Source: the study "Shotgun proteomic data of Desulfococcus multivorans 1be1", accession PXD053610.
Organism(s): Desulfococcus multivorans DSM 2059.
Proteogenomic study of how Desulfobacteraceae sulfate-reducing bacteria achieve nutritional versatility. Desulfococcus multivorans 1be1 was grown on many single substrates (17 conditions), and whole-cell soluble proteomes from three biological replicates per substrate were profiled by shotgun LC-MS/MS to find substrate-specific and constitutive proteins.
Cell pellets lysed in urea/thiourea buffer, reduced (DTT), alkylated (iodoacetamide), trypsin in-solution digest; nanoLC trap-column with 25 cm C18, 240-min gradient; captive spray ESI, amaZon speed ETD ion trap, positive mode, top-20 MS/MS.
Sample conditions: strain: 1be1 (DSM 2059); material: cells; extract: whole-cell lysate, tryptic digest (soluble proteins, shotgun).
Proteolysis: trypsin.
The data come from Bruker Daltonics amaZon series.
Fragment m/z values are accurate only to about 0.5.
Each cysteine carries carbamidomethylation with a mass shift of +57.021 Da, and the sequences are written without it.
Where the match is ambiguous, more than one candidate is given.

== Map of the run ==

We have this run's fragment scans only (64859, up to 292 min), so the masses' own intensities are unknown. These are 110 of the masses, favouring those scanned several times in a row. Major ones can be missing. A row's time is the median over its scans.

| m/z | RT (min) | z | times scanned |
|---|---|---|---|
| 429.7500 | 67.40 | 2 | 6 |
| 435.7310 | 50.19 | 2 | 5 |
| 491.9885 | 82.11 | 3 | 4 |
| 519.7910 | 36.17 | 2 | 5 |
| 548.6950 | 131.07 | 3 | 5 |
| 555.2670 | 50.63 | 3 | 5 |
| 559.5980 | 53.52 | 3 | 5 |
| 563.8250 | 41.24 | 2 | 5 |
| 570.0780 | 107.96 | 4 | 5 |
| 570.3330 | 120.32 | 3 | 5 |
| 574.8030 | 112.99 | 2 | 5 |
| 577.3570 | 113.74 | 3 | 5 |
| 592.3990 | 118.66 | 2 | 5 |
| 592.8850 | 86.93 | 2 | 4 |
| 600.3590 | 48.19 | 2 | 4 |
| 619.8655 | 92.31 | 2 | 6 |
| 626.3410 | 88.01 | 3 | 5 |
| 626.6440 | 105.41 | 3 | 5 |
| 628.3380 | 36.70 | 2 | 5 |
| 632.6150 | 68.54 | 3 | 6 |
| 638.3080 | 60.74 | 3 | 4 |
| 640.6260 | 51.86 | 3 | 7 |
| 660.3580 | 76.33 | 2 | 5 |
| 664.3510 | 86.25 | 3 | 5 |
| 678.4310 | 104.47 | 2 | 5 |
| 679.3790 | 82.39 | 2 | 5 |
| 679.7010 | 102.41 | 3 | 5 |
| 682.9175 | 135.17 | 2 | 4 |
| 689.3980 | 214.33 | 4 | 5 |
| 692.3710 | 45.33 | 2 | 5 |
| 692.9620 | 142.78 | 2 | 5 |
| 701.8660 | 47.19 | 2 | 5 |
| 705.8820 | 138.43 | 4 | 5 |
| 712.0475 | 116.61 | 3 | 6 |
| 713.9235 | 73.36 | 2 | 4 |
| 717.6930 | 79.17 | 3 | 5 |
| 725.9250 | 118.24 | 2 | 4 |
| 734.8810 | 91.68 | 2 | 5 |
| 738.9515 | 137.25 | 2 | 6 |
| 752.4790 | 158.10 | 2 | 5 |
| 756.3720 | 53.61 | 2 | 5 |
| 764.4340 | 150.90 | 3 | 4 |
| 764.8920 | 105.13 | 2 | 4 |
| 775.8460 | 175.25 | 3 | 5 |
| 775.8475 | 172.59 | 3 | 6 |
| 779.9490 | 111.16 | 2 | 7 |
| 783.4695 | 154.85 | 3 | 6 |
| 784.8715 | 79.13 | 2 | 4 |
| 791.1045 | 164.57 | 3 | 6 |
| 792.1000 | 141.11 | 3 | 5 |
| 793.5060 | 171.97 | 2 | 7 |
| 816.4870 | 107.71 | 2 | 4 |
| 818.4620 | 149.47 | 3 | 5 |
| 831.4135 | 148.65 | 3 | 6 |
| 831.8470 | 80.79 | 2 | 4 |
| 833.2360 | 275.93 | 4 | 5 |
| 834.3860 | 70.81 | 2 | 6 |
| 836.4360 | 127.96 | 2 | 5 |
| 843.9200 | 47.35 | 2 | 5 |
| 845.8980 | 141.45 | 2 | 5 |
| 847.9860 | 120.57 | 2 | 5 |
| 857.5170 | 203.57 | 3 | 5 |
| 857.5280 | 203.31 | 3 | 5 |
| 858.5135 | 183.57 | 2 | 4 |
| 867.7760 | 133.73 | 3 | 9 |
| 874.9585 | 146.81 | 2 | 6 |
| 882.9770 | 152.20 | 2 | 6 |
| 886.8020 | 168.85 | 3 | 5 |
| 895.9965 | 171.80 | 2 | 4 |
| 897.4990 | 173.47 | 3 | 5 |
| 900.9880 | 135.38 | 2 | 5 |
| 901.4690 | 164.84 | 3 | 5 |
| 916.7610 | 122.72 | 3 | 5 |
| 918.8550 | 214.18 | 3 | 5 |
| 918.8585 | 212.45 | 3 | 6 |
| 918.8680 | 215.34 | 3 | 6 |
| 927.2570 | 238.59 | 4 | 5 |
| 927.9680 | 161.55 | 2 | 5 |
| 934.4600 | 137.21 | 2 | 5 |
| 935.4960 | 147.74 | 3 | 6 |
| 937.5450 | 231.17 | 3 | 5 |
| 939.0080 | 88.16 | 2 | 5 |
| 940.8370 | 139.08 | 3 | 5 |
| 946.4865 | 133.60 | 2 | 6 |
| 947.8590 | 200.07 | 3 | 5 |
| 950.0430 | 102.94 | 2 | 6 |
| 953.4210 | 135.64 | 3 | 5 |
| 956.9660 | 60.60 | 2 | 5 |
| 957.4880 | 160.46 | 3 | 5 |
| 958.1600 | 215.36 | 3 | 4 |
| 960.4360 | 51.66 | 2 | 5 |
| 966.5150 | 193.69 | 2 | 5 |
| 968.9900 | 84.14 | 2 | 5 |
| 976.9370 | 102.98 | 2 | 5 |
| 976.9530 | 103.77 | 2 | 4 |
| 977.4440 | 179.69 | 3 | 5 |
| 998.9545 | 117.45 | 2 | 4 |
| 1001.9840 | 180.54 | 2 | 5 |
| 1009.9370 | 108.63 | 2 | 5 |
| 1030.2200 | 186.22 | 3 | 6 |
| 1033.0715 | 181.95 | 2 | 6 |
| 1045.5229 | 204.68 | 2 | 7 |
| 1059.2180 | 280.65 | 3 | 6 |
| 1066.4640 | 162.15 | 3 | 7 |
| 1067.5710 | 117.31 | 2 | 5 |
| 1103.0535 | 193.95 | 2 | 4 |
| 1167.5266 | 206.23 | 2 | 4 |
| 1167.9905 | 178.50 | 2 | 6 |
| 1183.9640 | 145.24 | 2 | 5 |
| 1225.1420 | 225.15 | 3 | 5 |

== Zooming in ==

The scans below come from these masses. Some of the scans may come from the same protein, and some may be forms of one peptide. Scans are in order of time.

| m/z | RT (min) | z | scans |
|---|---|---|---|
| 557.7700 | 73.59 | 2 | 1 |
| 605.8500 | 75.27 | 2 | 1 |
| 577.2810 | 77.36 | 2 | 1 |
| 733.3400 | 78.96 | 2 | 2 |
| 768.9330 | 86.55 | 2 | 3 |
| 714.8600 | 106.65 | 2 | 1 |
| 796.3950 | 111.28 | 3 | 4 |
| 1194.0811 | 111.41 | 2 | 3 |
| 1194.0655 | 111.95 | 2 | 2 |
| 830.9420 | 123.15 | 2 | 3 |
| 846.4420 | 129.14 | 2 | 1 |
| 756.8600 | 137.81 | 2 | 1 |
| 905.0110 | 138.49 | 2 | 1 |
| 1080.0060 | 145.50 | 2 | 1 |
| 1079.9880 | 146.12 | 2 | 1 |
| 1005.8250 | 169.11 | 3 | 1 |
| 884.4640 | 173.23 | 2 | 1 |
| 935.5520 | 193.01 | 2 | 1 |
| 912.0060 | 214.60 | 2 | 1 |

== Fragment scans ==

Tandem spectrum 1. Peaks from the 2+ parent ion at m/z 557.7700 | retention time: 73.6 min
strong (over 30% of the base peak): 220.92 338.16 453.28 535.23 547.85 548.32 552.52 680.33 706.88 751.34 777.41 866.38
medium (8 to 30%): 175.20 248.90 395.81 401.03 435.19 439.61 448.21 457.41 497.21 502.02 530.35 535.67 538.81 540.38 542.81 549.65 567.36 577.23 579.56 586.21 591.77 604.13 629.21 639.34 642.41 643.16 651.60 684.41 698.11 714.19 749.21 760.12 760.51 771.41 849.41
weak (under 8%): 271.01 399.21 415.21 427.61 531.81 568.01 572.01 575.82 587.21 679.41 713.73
Possible peptides: {"TFDALNDYR": "very strong, 99%"}
From: Carboxylase region-containing protein (dsmv_1683, S7TYD3)
Ion assignments: 175.20 -> y1+; 220.92 -> a2+; 248.90 -> b2+; 338.16 -> y2+; 435.19 -> b4+; 453.28 -> y3+; 530.35 -> b5-H2O+; 548.32 -> b5+; 567.36 -> y4+; 680.33 -> y5+; 751.34 -> y6+; 777.41 -> b7+; 849.41 -> y7-NH3+; 866.38 -> y7+

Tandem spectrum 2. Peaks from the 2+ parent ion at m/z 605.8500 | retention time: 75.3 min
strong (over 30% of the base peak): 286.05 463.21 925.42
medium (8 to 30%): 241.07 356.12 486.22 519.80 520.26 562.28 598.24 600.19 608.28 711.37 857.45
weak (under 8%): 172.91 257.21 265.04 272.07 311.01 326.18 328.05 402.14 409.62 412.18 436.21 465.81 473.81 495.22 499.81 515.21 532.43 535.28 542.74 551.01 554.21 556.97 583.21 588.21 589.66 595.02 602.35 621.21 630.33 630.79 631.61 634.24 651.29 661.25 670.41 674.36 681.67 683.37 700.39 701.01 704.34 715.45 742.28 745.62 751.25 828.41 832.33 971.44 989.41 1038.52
Possible peptides: {"TAIPIDPEVQK": "moderate, 75%", "anything else": "very weak, 25%"}
From: Carboxylase region-containing protein (dsmv_1683, S7TYD3), if the peptide is right
Ion assignments: 172.91 -> b2+; 286.05 -> b3+; 356.12 -> y3-H2O+; 463.21 -> y8++; 486.22 -> y4-NH3+; 519.80 -> y9++; 600.19 -> y5+; 715.45 -> y6+; 828.41 -> y7+; 925.42 -> y8+

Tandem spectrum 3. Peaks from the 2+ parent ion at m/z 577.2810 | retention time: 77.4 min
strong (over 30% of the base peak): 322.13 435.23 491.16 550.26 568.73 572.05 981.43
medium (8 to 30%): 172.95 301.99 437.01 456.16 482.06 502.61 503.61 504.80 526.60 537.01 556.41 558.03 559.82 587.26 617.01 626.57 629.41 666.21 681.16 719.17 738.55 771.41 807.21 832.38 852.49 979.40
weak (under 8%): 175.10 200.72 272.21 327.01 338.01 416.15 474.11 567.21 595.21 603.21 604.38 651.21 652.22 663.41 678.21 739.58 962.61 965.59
Possible peptides: {"TAENGMDIFR": "very strong, 99%"}
From: Carboxylase region-containing protein (dsmv_1683, S7TYD3)
Ion assignments: 172.95 -> b2+; 175.10 -> y1+; 301.99 -> b3+; 322.13 -> y2+; 416.15 -> b4+; 435.23 -> y3+; 456.16 -> b5-NH3+; 491.16 -> y8++; 526.60 -> y9++; 550.26 -> y4+; 587.26 -> b6-NH3+; 604.38 -> b6+; 663.41 -> y5-H2O+; 681.16 -> y5+; 719.17 -> b7+; 738.55 -> y6+; 832.38 -> b8+; 852.49 -> y7+; 979.40 -> b9+; 981.43 -> y8+

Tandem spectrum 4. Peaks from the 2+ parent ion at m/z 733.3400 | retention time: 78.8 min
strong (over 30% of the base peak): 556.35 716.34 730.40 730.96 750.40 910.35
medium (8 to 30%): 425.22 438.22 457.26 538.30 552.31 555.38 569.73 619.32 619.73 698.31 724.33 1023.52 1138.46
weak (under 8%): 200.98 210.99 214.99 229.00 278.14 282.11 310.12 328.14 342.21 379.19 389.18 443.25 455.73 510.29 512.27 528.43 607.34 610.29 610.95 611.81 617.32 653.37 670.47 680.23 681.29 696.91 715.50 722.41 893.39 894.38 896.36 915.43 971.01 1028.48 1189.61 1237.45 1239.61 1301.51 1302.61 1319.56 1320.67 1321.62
Possible peptides: {"EVVDLCPTNCMK": "very strong, 99%"}
From: Sulfite reductase, dissimilatory-type alpha subunit (dsmv_2205, S7TVX7)
Ion assignments: 278.14 -> y2+; 310.12 -> b3-H2O+; 328.14 -> b3+; 425.22 -> b4-H2O+; 438.22 -> y3+; 443.25 -> b4+; 512.27 -> y8++; 538.30 -> b5-H2O+; 552.31 -> y4+; 556.35 -> b5+; 569.73 -> y9++; 619.73 -> y10++; 698.31 -> b6-H2O+; 716.34 -> b6+; 724.33 -> parent-H2O++; 750.40 -> y6+; 910.35 -> y7+; 1023.52 -> y8+; 1028.48 -> b9+; 1138.46 -> y9+; 1237.45 -> y10+

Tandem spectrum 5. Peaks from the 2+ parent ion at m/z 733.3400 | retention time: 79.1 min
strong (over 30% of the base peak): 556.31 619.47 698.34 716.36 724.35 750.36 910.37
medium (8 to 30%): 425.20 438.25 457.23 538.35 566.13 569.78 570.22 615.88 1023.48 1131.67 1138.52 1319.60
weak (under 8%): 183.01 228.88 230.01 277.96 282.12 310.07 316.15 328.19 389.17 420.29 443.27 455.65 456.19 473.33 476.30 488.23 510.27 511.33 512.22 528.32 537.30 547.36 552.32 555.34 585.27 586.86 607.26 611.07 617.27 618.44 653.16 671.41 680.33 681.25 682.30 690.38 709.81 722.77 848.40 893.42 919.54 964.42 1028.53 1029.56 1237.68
The same precursor as scan 4 and at about the same time. Recurring here: that scan's y4+, y6+, y7+, y8+, y8++, y9+, y9++ and y10++.
Possible peptides: {"EVVDLCPTNCMK": "very strong, 99%"}
From: Sulfite reductase, dissimilatory-type alpha subunit (dsmv_2205, S7TVX7)
Ion assignments: 310.07 -> b3-H2O+; 328.19 -> b3+; 425.20 -> b4-H2O+; 438.25 -> y3+; 443.27 -> b4+; 512.22 -> y8++; 528.32 -> a5+; 538.35 -> b5-H2O+; 552.32 -> y4+; 556.31 -> b5+; 570.22 -> y9++; 619.47 -> y10++; 698.34 -> b6-H2O+; 716.36 -> b6+; 724.35 -> parent-H2O++; 750.36 -> y6+; 893.42 -> y7-NH3+; 910.37 -> y7+; 1023.48 -> y8+; 1028.53 -> b9+; 1029.56 -> b9+ isotope; 1138.52 -> y9+; 1319.60 -> b11+

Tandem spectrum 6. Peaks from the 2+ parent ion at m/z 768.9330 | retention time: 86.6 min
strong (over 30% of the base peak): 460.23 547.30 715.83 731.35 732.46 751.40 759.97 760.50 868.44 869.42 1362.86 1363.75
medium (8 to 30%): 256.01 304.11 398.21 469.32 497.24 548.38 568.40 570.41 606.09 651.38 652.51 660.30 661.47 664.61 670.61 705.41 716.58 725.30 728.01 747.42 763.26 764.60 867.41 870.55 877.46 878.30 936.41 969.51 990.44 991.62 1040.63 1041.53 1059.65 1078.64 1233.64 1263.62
Possible peptides: {"GAVVVAATHALSGVER": "very strong, 98%"}
From: Pyruvate kinase-like protein (dsmv_0543, S7UU22)
Ion assignments: 304.11 -> y2+; 398.21 -> a5+; 460.23 -> y4+; 469.32 -> a6+; 497.24 -> b6+; 547.30 -> y5+; 568.40 -> b7+; 606.09 -> y12++; 651.38 -> b8-H2O+; 660.30 -> y6+; 731.35 -> y7+; 759.97 -> parent-H2O++; 868.44 -> y8+; 877.46 -> b10+; 878.30 -> b10+ isotope; 969.51 -> y9+; 990.44 -> b11+; 1040.63 -> y10+; 1059.65 -> b12-H2O+; 1233.64 -> b14+; 1362.86 -> b15+; 1363.75 -> b15+ isotope

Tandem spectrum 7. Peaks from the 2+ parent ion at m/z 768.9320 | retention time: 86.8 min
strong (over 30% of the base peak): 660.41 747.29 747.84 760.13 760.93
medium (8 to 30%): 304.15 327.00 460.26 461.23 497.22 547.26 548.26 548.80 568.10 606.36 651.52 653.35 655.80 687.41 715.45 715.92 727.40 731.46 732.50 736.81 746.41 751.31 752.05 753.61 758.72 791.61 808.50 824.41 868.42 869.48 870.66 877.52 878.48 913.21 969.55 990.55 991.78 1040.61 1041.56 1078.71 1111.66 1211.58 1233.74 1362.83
Same precursor as scan 6 and at about the same time. Shared peaks include scan 6's y2+, y4+, y5+, y6+, y7+, y8+, y9+ and y10+.
Possible peptides: {"GAVVVAATHALSGVER": "very strong, 99%"}
From: Pyruvate kinase-like protein (dsmv_0543, S7UU22)
Ion assignments: 304.15 -> y2+; 460.26 -> y4+; 497.22 -> b6+; 547.26 -> y5+; 568.10 -> b13++; 660.41 -> y6+; 731.46 -> y7+; 732.50 -> y7+ isotope; 760.13 -> parent-H2O++; 868.42 -> y8+; 869.48 -> y8+ isotope; 877.52 -> b10+; 969.55 -> y9+; 990.55 -> b11+; 1040.61 -> y10+; 1041.56 -> y10+ isotope; 1111.66 -> y11+; 1233.74 -> b14+; 1362.83 -> b15+

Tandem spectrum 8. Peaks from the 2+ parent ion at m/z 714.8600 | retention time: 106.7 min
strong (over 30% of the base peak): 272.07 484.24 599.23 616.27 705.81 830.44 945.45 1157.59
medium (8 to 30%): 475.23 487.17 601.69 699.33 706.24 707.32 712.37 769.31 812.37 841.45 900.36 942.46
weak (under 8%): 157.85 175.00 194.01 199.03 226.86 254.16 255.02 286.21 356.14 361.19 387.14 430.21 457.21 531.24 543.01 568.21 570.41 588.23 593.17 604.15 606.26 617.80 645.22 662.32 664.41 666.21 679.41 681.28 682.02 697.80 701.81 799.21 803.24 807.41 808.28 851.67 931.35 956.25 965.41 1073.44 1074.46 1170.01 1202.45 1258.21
Possible peptides: {"LLEMTEIDPDPR": "very strong, 99%"}
From: Sulfite reductase, dissimilatory-type alpha subunit (dsmv_2205, S7TVX7)
Ion assignments: 175.00 -> y1+; 254.16 -> y2-H2O+; 272.07 -> y2+; 356.14 -> b3+; 387.14 -> y3+; 484.24 -> y4+; 487.17 -> b4+; 570.41 -> b5-H2O+; 588.23 -> b5+; 599.23 -> y5+; 601.69 -> y10++; 699.33 -> b6-H2O+; 705.81 -> parent-H2O++; 712.37 -> y6+; 812.37 -> b7-H2O+; 830.44 -> b7+; 841.45 -> y7+; 942.46 -> y8+; 945.45 -> b8+; 1073.44 -> y9+; 1157.59 -> b10+; 1202.45 -> y10+

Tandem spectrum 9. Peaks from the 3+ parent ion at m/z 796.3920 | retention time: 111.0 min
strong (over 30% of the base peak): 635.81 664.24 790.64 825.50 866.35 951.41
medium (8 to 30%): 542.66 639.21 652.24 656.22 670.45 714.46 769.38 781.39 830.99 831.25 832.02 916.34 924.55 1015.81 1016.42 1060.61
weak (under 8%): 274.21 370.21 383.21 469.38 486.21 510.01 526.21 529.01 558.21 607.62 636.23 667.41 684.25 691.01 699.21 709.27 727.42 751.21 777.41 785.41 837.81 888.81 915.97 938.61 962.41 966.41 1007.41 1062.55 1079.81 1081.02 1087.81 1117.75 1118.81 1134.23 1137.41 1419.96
Possible peptides: {"IDQEAVAAYVGGEFPSNAGAHAGR": "very strong, 99%"}
From: Sulfite reductase, dissimilatory-type alpha subunit (dsmv_2205, S7TVX7)
Ion assignments: 486.21 -> b4+; 542.66 -> y11++; 635.81 -> y13++; 639.21 -> y7+; 652.24 -> b13++; 656.22 -> b6+; 664.24 -> y14++; 709.27 -> b7-H2O+; 727.42 -> b7+; 781.39 -> b8-NH3+; 790.64 -> parent-H2O+++; 831.25 -> y17++; 866.35 -> y18++; 916.34 -> y19++; 951.41 -> y20++; 1016.42 -> y21++; 1060.61 -> b10+; 1137.41 -> y23++

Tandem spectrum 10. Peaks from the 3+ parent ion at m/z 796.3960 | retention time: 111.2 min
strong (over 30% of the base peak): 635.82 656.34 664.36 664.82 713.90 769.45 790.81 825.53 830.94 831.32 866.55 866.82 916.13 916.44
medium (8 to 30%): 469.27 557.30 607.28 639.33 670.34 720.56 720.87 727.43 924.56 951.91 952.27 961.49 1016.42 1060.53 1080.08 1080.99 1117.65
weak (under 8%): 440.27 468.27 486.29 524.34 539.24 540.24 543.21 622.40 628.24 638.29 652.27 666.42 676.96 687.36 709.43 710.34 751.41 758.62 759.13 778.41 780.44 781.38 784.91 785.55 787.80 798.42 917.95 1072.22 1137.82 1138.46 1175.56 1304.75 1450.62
Same precursor as scan 9 and at about the same time. Recurring here: scan 9's y7+, y13++, y14++, y17++, y18++, y19++, y21++ and y23++.
Possible peptides: {"IDQEAVAAYVGGEFPSNAGAHAGR": "very strong, 99%"}
From: Sulfite reductase, dissimilatory-type alpha subunit (dsmv_2205, S7TVX7)
Ion assignments: 440.27 -> y4+; 468.27 -> b4-H2O+; 469.27 -> b4-NH3+ or y10++; 486.29 -> b4+; 539.24 -> b5-H2O+; 557.30 -> b5+; 607.28 -> y12++; 622.40 -> y7-NH3+; 635.82 -> y13++; 638.29 -> b6-H2O+; 639.33 -> y7+; 652.27 -> b13++; 656.34 -> b6+; 664.36 -> y14++; 709.43 -> b7-H2O+; 710.34 -> b7-NH3+; 713.90 -> y15++; 720.56 -> y22+++; 727.43 -> b7+; 780.44 -> b8-H2O+; 781.38 -> b8-NH3+; 790.81 -> parent-H2O+++; 798.42 -> b8+; 831.32 -> y17++; 866.55 -> y18++; 916.13 -> y19++; 951.91 -> y20++; 961.49 -> b9+; 1016.42 -> y21++; 1060.53 -> b10+; 1080.08 -> y22++; 1117.65 -> b11+; 1137.82 -> y23++; 1450.62 -> b14+

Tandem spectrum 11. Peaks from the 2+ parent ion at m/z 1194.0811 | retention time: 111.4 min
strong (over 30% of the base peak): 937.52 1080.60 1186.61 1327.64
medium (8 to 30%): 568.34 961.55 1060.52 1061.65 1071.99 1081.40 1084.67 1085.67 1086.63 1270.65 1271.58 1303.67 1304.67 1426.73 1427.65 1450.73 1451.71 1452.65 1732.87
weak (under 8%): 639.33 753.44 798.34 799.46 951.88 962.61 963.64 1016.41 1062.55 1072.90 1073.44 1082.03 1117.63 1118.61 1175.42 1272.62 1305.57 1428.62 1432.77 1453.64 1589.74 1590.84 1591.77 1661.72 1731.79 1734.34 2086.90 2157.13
Same neutral mass as scan 10, in a different charge state and at about the same time. Recurring here: scan 10's b8+, b9+, b10+, b11+ and b14+.
Possible peptides: {"IDQEAVAAYVGGEFPSNAGAHAGR": "very strong, 99%"}
From: Sulfite reductase, dissimilatory-type alpha subunit (dsmv_2205, S7TVX7)
Ion assignments: 568.34 -> y6+; 753.44 -> y8+; 798.34 -> b8+; 937.52 -> y10+; 961.55 -> b9+; 962.61 -> b9+ isotope; 1060.52 -> b10+; 1084.67 -> y11+; 1085.67 -> y11+ isotope; 1117.63 -> b11+; 1270.65 -> y13+; 1303.67 -> b13+; 1304.67 -> b13+ isotope; 1327.64 -> y14+; 1426.73 -> y15+; 1432.77 -> b14-H2O+; 1450.73 -> b14+; 1589.74 -> y16+; 1590.84 -> y16+ isotope

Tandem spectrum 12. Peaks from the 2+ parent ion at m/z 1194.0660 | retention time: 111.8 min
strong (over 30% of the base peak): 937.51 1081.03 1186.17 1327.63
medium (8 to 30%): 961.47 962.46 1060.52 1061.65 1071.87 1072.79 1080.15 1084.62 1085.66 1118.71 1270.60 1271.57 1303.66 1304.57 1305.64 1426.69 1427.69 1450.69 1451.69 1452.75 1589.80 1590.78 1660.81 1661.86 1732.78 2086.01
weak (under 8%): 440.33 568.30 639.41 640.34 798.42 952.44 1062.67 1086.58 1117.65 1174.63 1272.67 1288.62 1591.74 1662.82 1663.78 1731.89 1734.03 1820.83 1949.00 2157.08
The same precursor as scan 11 and at about the same time. Recurring here: scan 11's b14+, y6+, y10+, y11+, y13+, y14+, y15+ and y16+.
Possible peptides: {"IDQEAVAAYVGGEFPSNAGAHAGR": "very strong, 99%"}
From: Sulfite reductase, dissimilatory-type alpha subunit (dsmv_2205, S7TVX7)
Ion assignments: 440.33 -> y4+; 568.30 -> y6+; 798.42 -> b8+; 937.51 -> y10+; 961.47 -> b9+; 1060.52 -> b10+; 1080.15 -> y22++; 1084.62 -> y11+; 1085.66 -> y11+ isotope; 1117.65 -> b11+; 1174.63 -> b12+; 1270.60 -> y13+; 1271.57 -> y13+ isotope; 1303.66 -> b13+; 1327.63 -> y14+; 1426.69 -> y15+; 1427.69 -> y15+ isotope; 1450.69 -> b14+; 1451.69 -> b14+ isotope; 1589.80 -> y16+; 1590.78 -> y16+ isotope; 1660.81 -> y17+; 1661.86 -> y17+ isotope

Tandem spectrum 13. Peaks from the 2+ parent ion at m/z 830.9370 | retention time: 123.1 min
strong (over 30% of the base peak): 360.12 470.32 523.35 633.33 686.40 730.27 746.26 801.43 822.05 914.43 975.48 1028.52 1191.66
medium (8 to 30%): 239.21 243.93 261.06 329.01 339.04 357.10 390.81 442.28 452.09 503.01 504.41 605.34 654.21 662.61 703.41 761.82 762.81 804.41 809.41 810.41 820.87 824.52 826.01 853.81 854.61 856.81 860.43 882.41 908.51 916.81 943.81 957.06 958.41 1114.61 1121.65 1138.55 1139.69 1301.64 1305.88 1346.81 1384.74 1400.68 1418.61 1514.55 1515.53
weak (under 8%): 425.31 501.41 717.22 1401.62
Possible peptides: {"LGGEIYNLDYYVNK": "very strong, 99%"}
From: Carboxylase region-containing protein (dsmv_1683, S7TYD3)
Ion assignments: 261.06 -> y2+; 357.10 -> b4+; 360.12 -> y3+; 442.28 -> a5+; 470.32 -> b5+; 523.35 -> y4+; 605.34 -> a6+; 633.33 -> b6+; 686.40 -> y5+; 717.22 -> y11++; 746.26 -> y12++; 801.43 -> y6+; 822.05 -> parent-H2O++; 860.43 -> b8+; 914.43 -> y7+; 958.41 -> b9-NH3+; 975.48 -> b9+; 1028.52 -> y8+; 1138.55 -> b10+; 1139.69 -> b10+ isotope; 1191.66 -> y9+; 1301.64 -> b11+; 1400.68 -> b12+; 1401.62 -> b12+ isotope

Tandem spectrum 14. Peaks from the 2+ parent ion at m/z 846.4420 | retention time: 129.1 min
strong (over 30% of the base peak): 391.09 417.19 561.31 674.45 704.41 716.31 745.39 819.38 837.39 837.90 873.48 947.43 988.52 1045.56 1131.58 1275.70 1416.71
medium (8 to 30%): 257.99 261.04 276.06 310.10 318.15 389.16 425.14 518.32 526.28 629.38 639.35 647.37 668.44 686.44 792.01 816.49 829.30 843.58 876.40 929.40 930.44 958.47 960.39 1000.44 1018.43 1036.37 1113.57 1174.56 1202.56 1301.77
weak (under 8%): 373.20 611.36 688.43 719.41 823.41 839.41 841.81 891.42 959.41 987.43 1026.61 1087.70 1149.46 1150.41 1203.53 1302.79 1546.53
Possible peptides: {"FVDRINAMALKNGSR": "strong, 90%"}
From: Uncharacterized protein (dsmv_2070, S7V428)
Ion assignments: 373.20 -> y7++; 518.32 -> b4+; 561.31 -> y5+; 674.45 -> y6+; 716.31 -> b13++; 745.39 -> y7+ or b6+; 816.49 -> b7+; 837.39 -> parent-H2O++; 876.40 -> y8+; 929.40 -> b8-H2O+; 947.43 -> y9+; 1000.44 -> b9-H2O+; 1018.43 -> b9+; 1113.57 -> b10-H2O+; 1131.58 -> b10+; 1174.56 -> y11+

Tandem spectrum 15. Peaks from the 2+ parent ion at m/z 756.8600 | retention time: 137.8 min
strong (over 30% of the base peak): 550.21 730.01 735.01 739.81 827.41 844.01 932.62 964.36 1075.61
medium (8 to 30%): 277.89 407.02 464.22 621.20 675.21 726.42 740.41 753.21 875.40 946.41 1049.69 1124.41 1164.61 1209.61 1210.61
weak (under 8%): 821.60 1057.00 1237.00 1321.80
Possible peptides: {"NYADDLAEAFVER": "very strong, 98%"}
From: Carboxylase region-containing protein (dsmv_1683, S7TYD3)
Ion assignments: 277.89 -> b2+; 464.22 -> b4+; 550.21 -> y4+; 621.20 -> y5+; 675.21 -> b6-NH3+; 821.60 -> y7+; 875.40 -> b8-NH3+; 946.41 -> b9-NH3+; 1049.69 -> y9+; 1164.61 -> y10+; 1209.61 -> b11+; 1321.80 -> b12-NH3+

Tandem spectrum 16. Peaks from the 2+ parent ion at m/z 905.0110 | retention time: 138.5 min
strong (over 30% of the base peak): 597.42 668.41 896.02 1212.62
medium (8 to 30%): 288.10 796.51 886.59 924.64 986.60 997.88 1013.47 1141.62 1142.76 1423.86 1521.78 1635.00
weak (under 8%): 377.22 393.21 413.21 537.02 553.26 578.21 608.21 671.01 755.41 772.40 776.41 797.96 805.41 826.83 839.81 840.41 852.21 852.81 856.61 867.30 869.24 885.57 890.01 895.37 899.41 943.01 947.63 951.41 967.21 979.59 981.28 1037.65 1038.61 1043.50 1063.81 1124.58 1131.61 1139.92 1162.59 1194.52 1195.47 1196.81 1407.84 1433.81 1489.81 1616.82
Possible peptides: {"IGEIEETIQQAPLVIR": "very strong, 99%"}
From: Uncharacterized protein (dsmv_1867, S7VBM6)
Ion assignments: 288.10 -> y2+; 413.21 -> b4+; 597.42 -> y5+; 668.41 -> y6+; 772.40 -> b7+; 796.51 -> y7+; 885.57 -> b8+; 896.02 -> parent-H2O++; 924.64 -> y8+; 1013.47 -> b9+; 1037.65 -> y9+; 1038.61 -> y9+ isotope; 1124.58 -> b10-NH3+; 1141.62 -> b10+; 1142.76 -> b10+ isotope; 1194.52 -> b11-H2O+; 1212.62 -> b11+; 1521.78 -> b14+; 1616.82 -> b15-H2O+; 1635.00 -> b15+

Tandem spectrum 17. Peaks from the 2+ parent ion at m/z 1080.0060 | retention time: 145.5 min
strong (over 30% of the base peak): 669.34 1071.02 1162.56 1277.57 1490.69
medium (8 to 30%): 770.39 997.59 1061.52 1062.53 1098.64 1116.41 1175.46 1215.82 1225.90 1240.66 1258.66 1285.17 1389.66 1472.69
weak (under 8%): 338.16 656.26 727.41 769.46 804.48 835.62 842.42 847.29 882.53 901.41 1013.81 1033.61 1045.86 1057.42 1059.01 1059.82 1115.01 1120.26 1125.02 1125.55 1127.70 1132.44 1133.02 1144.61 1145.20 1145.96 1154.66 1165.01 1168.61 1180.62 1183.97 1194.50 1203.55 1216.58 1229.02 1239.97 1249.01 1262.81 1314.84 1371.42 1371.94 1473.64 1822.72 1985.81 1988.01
Possible peptides: {"AIEAGVDIIDTCMTPYAYR": "very strong, 99%"}
From: Carboxylase region-containing protein (dsmv_1683, S7TYD3)
Ion assignments: 338.16 -> y2+; 656.26 -> b7+; 669.34 -> y5+; 769.46 -> b8+; 770.39 -> y6+; 882.53 -> b9+; 901.41 -> y7+; 997.59 -> b10+; 1061.52 -> y8+; 1071.02 -> parent-H2O++; 1098.64 -> b11+; 1144.61 -> y9-H2O+; 1162.56 -> y9+; 1240.66 -> b12-H2O+; 1258.66 -> b12+; 1277.57 -> y10+; 1389.66 -> b13+; 1472.69 -> b14-H2O+; 1473.64 -> b14-H2O+ isotope; 1490.69 -> b14+

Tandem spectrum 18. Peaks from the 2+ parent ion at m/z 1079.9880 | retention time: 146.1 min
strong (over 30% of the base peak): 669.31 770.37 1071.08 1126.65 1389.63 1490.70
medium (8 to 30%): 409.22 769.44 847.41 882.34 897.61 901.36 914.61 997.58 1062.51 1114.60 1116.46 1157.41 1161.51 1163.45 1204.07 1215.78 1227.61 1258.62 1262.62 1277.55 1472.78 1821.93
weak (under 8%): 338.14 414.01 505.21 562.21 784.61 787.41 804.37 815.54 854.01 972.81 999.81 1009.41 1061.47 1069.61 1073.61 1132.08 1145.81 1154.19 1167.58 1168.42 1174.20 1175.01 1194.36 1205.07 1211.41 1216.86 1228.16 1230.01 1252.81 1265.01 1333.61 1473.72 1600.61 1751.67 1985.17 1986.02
The same precursor as scan 17. Recurring here: scan 17's b13+, b14+, y2+, y5+, y6+, y7+, y8+ and y10+.
Possible peptides: {"AIEAGVDIIDTCMTPYAYR": "very strong, 99%"}
From: Carboxylase region-containing protein (dsmv_1683, S7TYD3)
Ion assignments: 338.14 -> y2+; 409.22 -> y3+; 669.31 -> y5+; 769.44 -> b8+; 770.37 -> y6+; 901.36 -> y7+; 914.61 -> y16-H2O++; 997.58 -> b10+; 1061.47 -> y8+; 1071.08 -> parent-H2O++; 1258.62 -> b12+; 1277.55 -> y10+; 1389.63 -> b13+; 1472.78 -> b14-H2O+; 1473.72 -> b14-H2O+ isotope; 1490.70 -> b14+; 1600.61 -> y13-H2O+; 1821.93 -> b17+

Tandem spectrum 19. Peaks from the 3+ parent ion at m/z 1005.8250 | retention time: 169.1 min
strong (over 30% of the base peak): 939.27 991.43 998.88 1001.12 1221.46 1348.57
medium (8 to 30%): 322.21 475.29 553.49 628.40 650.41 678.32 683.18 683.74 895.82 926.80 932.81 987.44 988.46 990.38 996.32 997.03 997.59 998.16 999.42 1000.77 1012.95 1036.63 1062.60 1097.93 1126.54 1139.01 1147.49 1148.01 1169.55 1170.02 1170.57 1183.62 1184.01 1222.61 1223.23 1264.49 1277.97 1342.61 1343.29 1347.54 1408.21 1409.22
Possible peptides: {"SNPYIFWKEEEVEGGWDRDINEFR": "strong, 90%"}
From: Sulfite reductase, dissimilatory-type alpha subunit (dsmv_2205, S7TVX7)
Ion assignments: 322.21 -> y2+; 475.29 -> y7++; 678.32 -> y5+; 939.27 -> y22+++; 990.38 -> y16++; 1036.63 -> b8+; 1148.01 -> y18++; 1169.55 -> b19++; 1221.46 -> y19++; 1277.97 -> y20++; 1347.54 -> b22++ or y11-NH3+

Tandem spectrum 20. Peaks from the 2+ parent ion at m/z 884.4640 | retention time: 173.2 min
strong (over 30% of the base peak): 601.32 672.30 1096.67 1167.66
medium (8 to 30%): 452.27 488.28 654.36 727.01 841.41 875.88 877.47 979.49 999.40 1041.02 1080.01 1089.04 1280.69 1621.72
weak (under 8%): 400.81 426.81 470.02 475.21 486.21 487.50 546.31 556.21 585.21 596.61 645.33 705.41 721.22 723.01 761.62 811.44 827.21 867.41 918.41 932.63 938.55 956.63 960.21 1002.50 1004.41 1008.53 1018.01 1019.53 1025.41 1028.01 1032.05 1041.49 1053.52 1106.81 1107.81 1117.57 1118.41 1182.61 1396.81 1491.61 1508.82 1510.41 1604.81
Possible peptides: {"DMAGLIAPYDAYNLIK": "very strong, 99%"}
From: Carboxylase region-containing protein (dsmv_1683, S7TYD3)
Ion assignments: 487.50 -> y4+; 488.28 -> b5+; 601.32 -> b6+; 654.36 -> b7-H2O+; 672.30 -> b7+; 761.62 -> y14++; 932.63 -> b9+; 999.40 -> y8+; 1019.53 -> a10+; 1096.67 -> y9+; 1167.66 -> y10+; 1280.69 -> y11+; 1491.61 -> b14-NH3+; 1508.82 -> b14+; 1604.81 -> b15-NH3+; 1621.72 -> b15+

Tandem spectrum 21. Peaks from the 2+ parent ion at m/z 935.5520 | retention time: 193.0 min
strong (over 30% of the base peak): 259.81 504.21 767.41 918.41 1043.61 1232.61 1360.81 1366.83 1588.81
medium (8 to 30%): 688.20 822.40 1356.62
Possible peptides: {"APILDGAQMGSLLVPFIK": "strong, 90%"}
From: Sulfite reductase, dissimilatory-type alpha subunit (dsmv_2205, S7TVX7)
Ion assignments: 259.81 -> y2+; 504.21 -> y4+; 1232.61 -> y11+; 1360.81 -> y13+; 1366.83 -> b14+; 1588.81 -> y15+

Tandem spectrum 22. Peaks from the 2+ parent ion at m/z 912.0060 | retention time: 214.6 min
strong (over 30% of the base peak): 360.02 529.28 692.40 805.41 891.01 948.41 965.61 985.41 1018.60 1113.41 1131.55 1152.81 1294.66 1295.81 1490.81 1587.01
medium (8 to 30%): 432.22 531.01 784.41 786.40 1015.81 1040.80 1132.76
Possible peptides: {"DIDDVILYAIYPVTGR": "strong, 90%"}
From: Carboxylase region-containing protein (dsmv_1683, S7TYD3)
Ion assignments: 432.22 -> y4+; 529.28 -> y5+; 692.40 -> y6+; 784.41 -> b7+; 805.41 -> y7+; 1018.60 -> b9+; 1131.55 -> b10+; 1152.81 -> y10+; 1294.66 -> b11+; 1295.81 -> b11+ isotope; 1490.81 -> b13+

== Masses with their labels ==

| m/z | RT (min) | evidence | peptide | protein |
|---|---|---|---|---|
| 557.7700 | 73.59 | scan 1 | TFDALNDYR | Carboxylase region-containing protein (S7TYD3) |
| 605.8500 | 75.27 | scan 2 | TAIPIDPEVQK (uncertain) | Carboxylase region-containing protein (S7TYD3), if the peptide is right |
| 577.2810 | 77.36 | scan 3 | TAENGMDIFR | Carboxylase region-containing protein (S7TYD3) |
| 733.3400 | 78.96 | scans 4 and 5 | EVVDLCPTNCMK | Sulfite reductase, dissimilatory-type alpha subunit (S7TVX7) |
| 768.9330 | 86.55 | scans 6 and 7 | GAVVVAATHALSGVER | Pyruvate kinase-like protein (S7UU22) |
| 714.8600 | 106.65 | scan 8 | LLEMTEIDPDPR | Sulfite reductase, dissimilatory-type alpha subunit (S7TVX7) |
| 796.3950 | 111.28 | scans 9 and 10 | IDQEAVAAYVGGEFPSNAGAHAGR | Sulfite reductase, dissimilatory-type alpha subunit (S7TVX7) |
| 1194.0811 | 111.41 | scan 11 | IDQEAVAAYVGGEFPSNAGAHAGR | Sulfite reductase, dissimilatory-type alpha subunit (S7TVX7) |
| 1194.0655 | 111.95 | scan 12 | IDQEAVAAYVGGEFPSNAGAHAGR | Sulfite reductase, dissimilatory-type alpha subunit (S7TVX7) |
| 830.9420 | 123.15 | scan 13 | LGGEIYNLDYYVNK | Carboxylase region-containing protein (S7TYD3) |
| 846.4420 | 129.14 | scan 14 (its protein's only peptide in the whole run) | FVDRINAMALKNGSR | Uncharacterized protein (S7V428) (rests on one peptide) |
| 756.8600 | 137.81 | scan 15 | NYADDLAEAFVER | Carboxylase region-containing protein (S7TYD3) |
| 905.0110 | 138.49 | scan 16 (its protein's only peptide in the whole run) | IGEIEETIQQAPLVIR | Uncharacterized protein (S7VBM6) (rests on one peptide) |
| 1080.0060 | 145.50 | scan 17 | AIEAGVDIIDTCMTPYAYR | Carboxylase region-containing protein (S7TYD3) |
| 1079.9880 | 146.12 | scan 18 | AIEAGVDIIDTCMTPYAYR | Carboxylase region-containing protein (S7TYD3) |
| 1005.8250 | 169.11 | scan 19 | SNPYIFWKEEEVEGGWDRDINEFR | Sulfite reductase, dissimilatory-type alpha subunit (S7TVX7) |
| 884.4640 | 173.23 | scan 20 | DMAGLIAPYDAYNLIK | Carboxylase region-containing protein (S7TYD3) |
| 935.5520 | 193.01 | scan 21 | APILDGAQMGSLLVPFIK | Sulfite reductase, dissimilatory-type alpha subunit (S7TVX7) |
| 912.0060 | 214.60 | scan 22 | DIDDVILYAIYPVTGR | Carboxylase region-containing protein (S7TYD3) |

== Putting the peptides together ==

- Scans 1, 3, 13, 15, 17, 18, 20 and 22: 7 peptides of Carboxylase region-containing protein (dsmv_1683, S7TYD3). These scans cover residues 111-142, 171-184, 200-215, 243-261 and 455-470 of its 686 residues. Scan 2 may belong here too.
- Scans 4, 5, 8, 9, 10, 11, 12, 19 and 21: 5 peptides of Sulfite reductase, dissimilatory-type alpha subunit (dsmv_2205, S7TVX7). These scans cover residues 246-269, 279-290, 333-350, 391-402 and 409-432 of its 437 residues.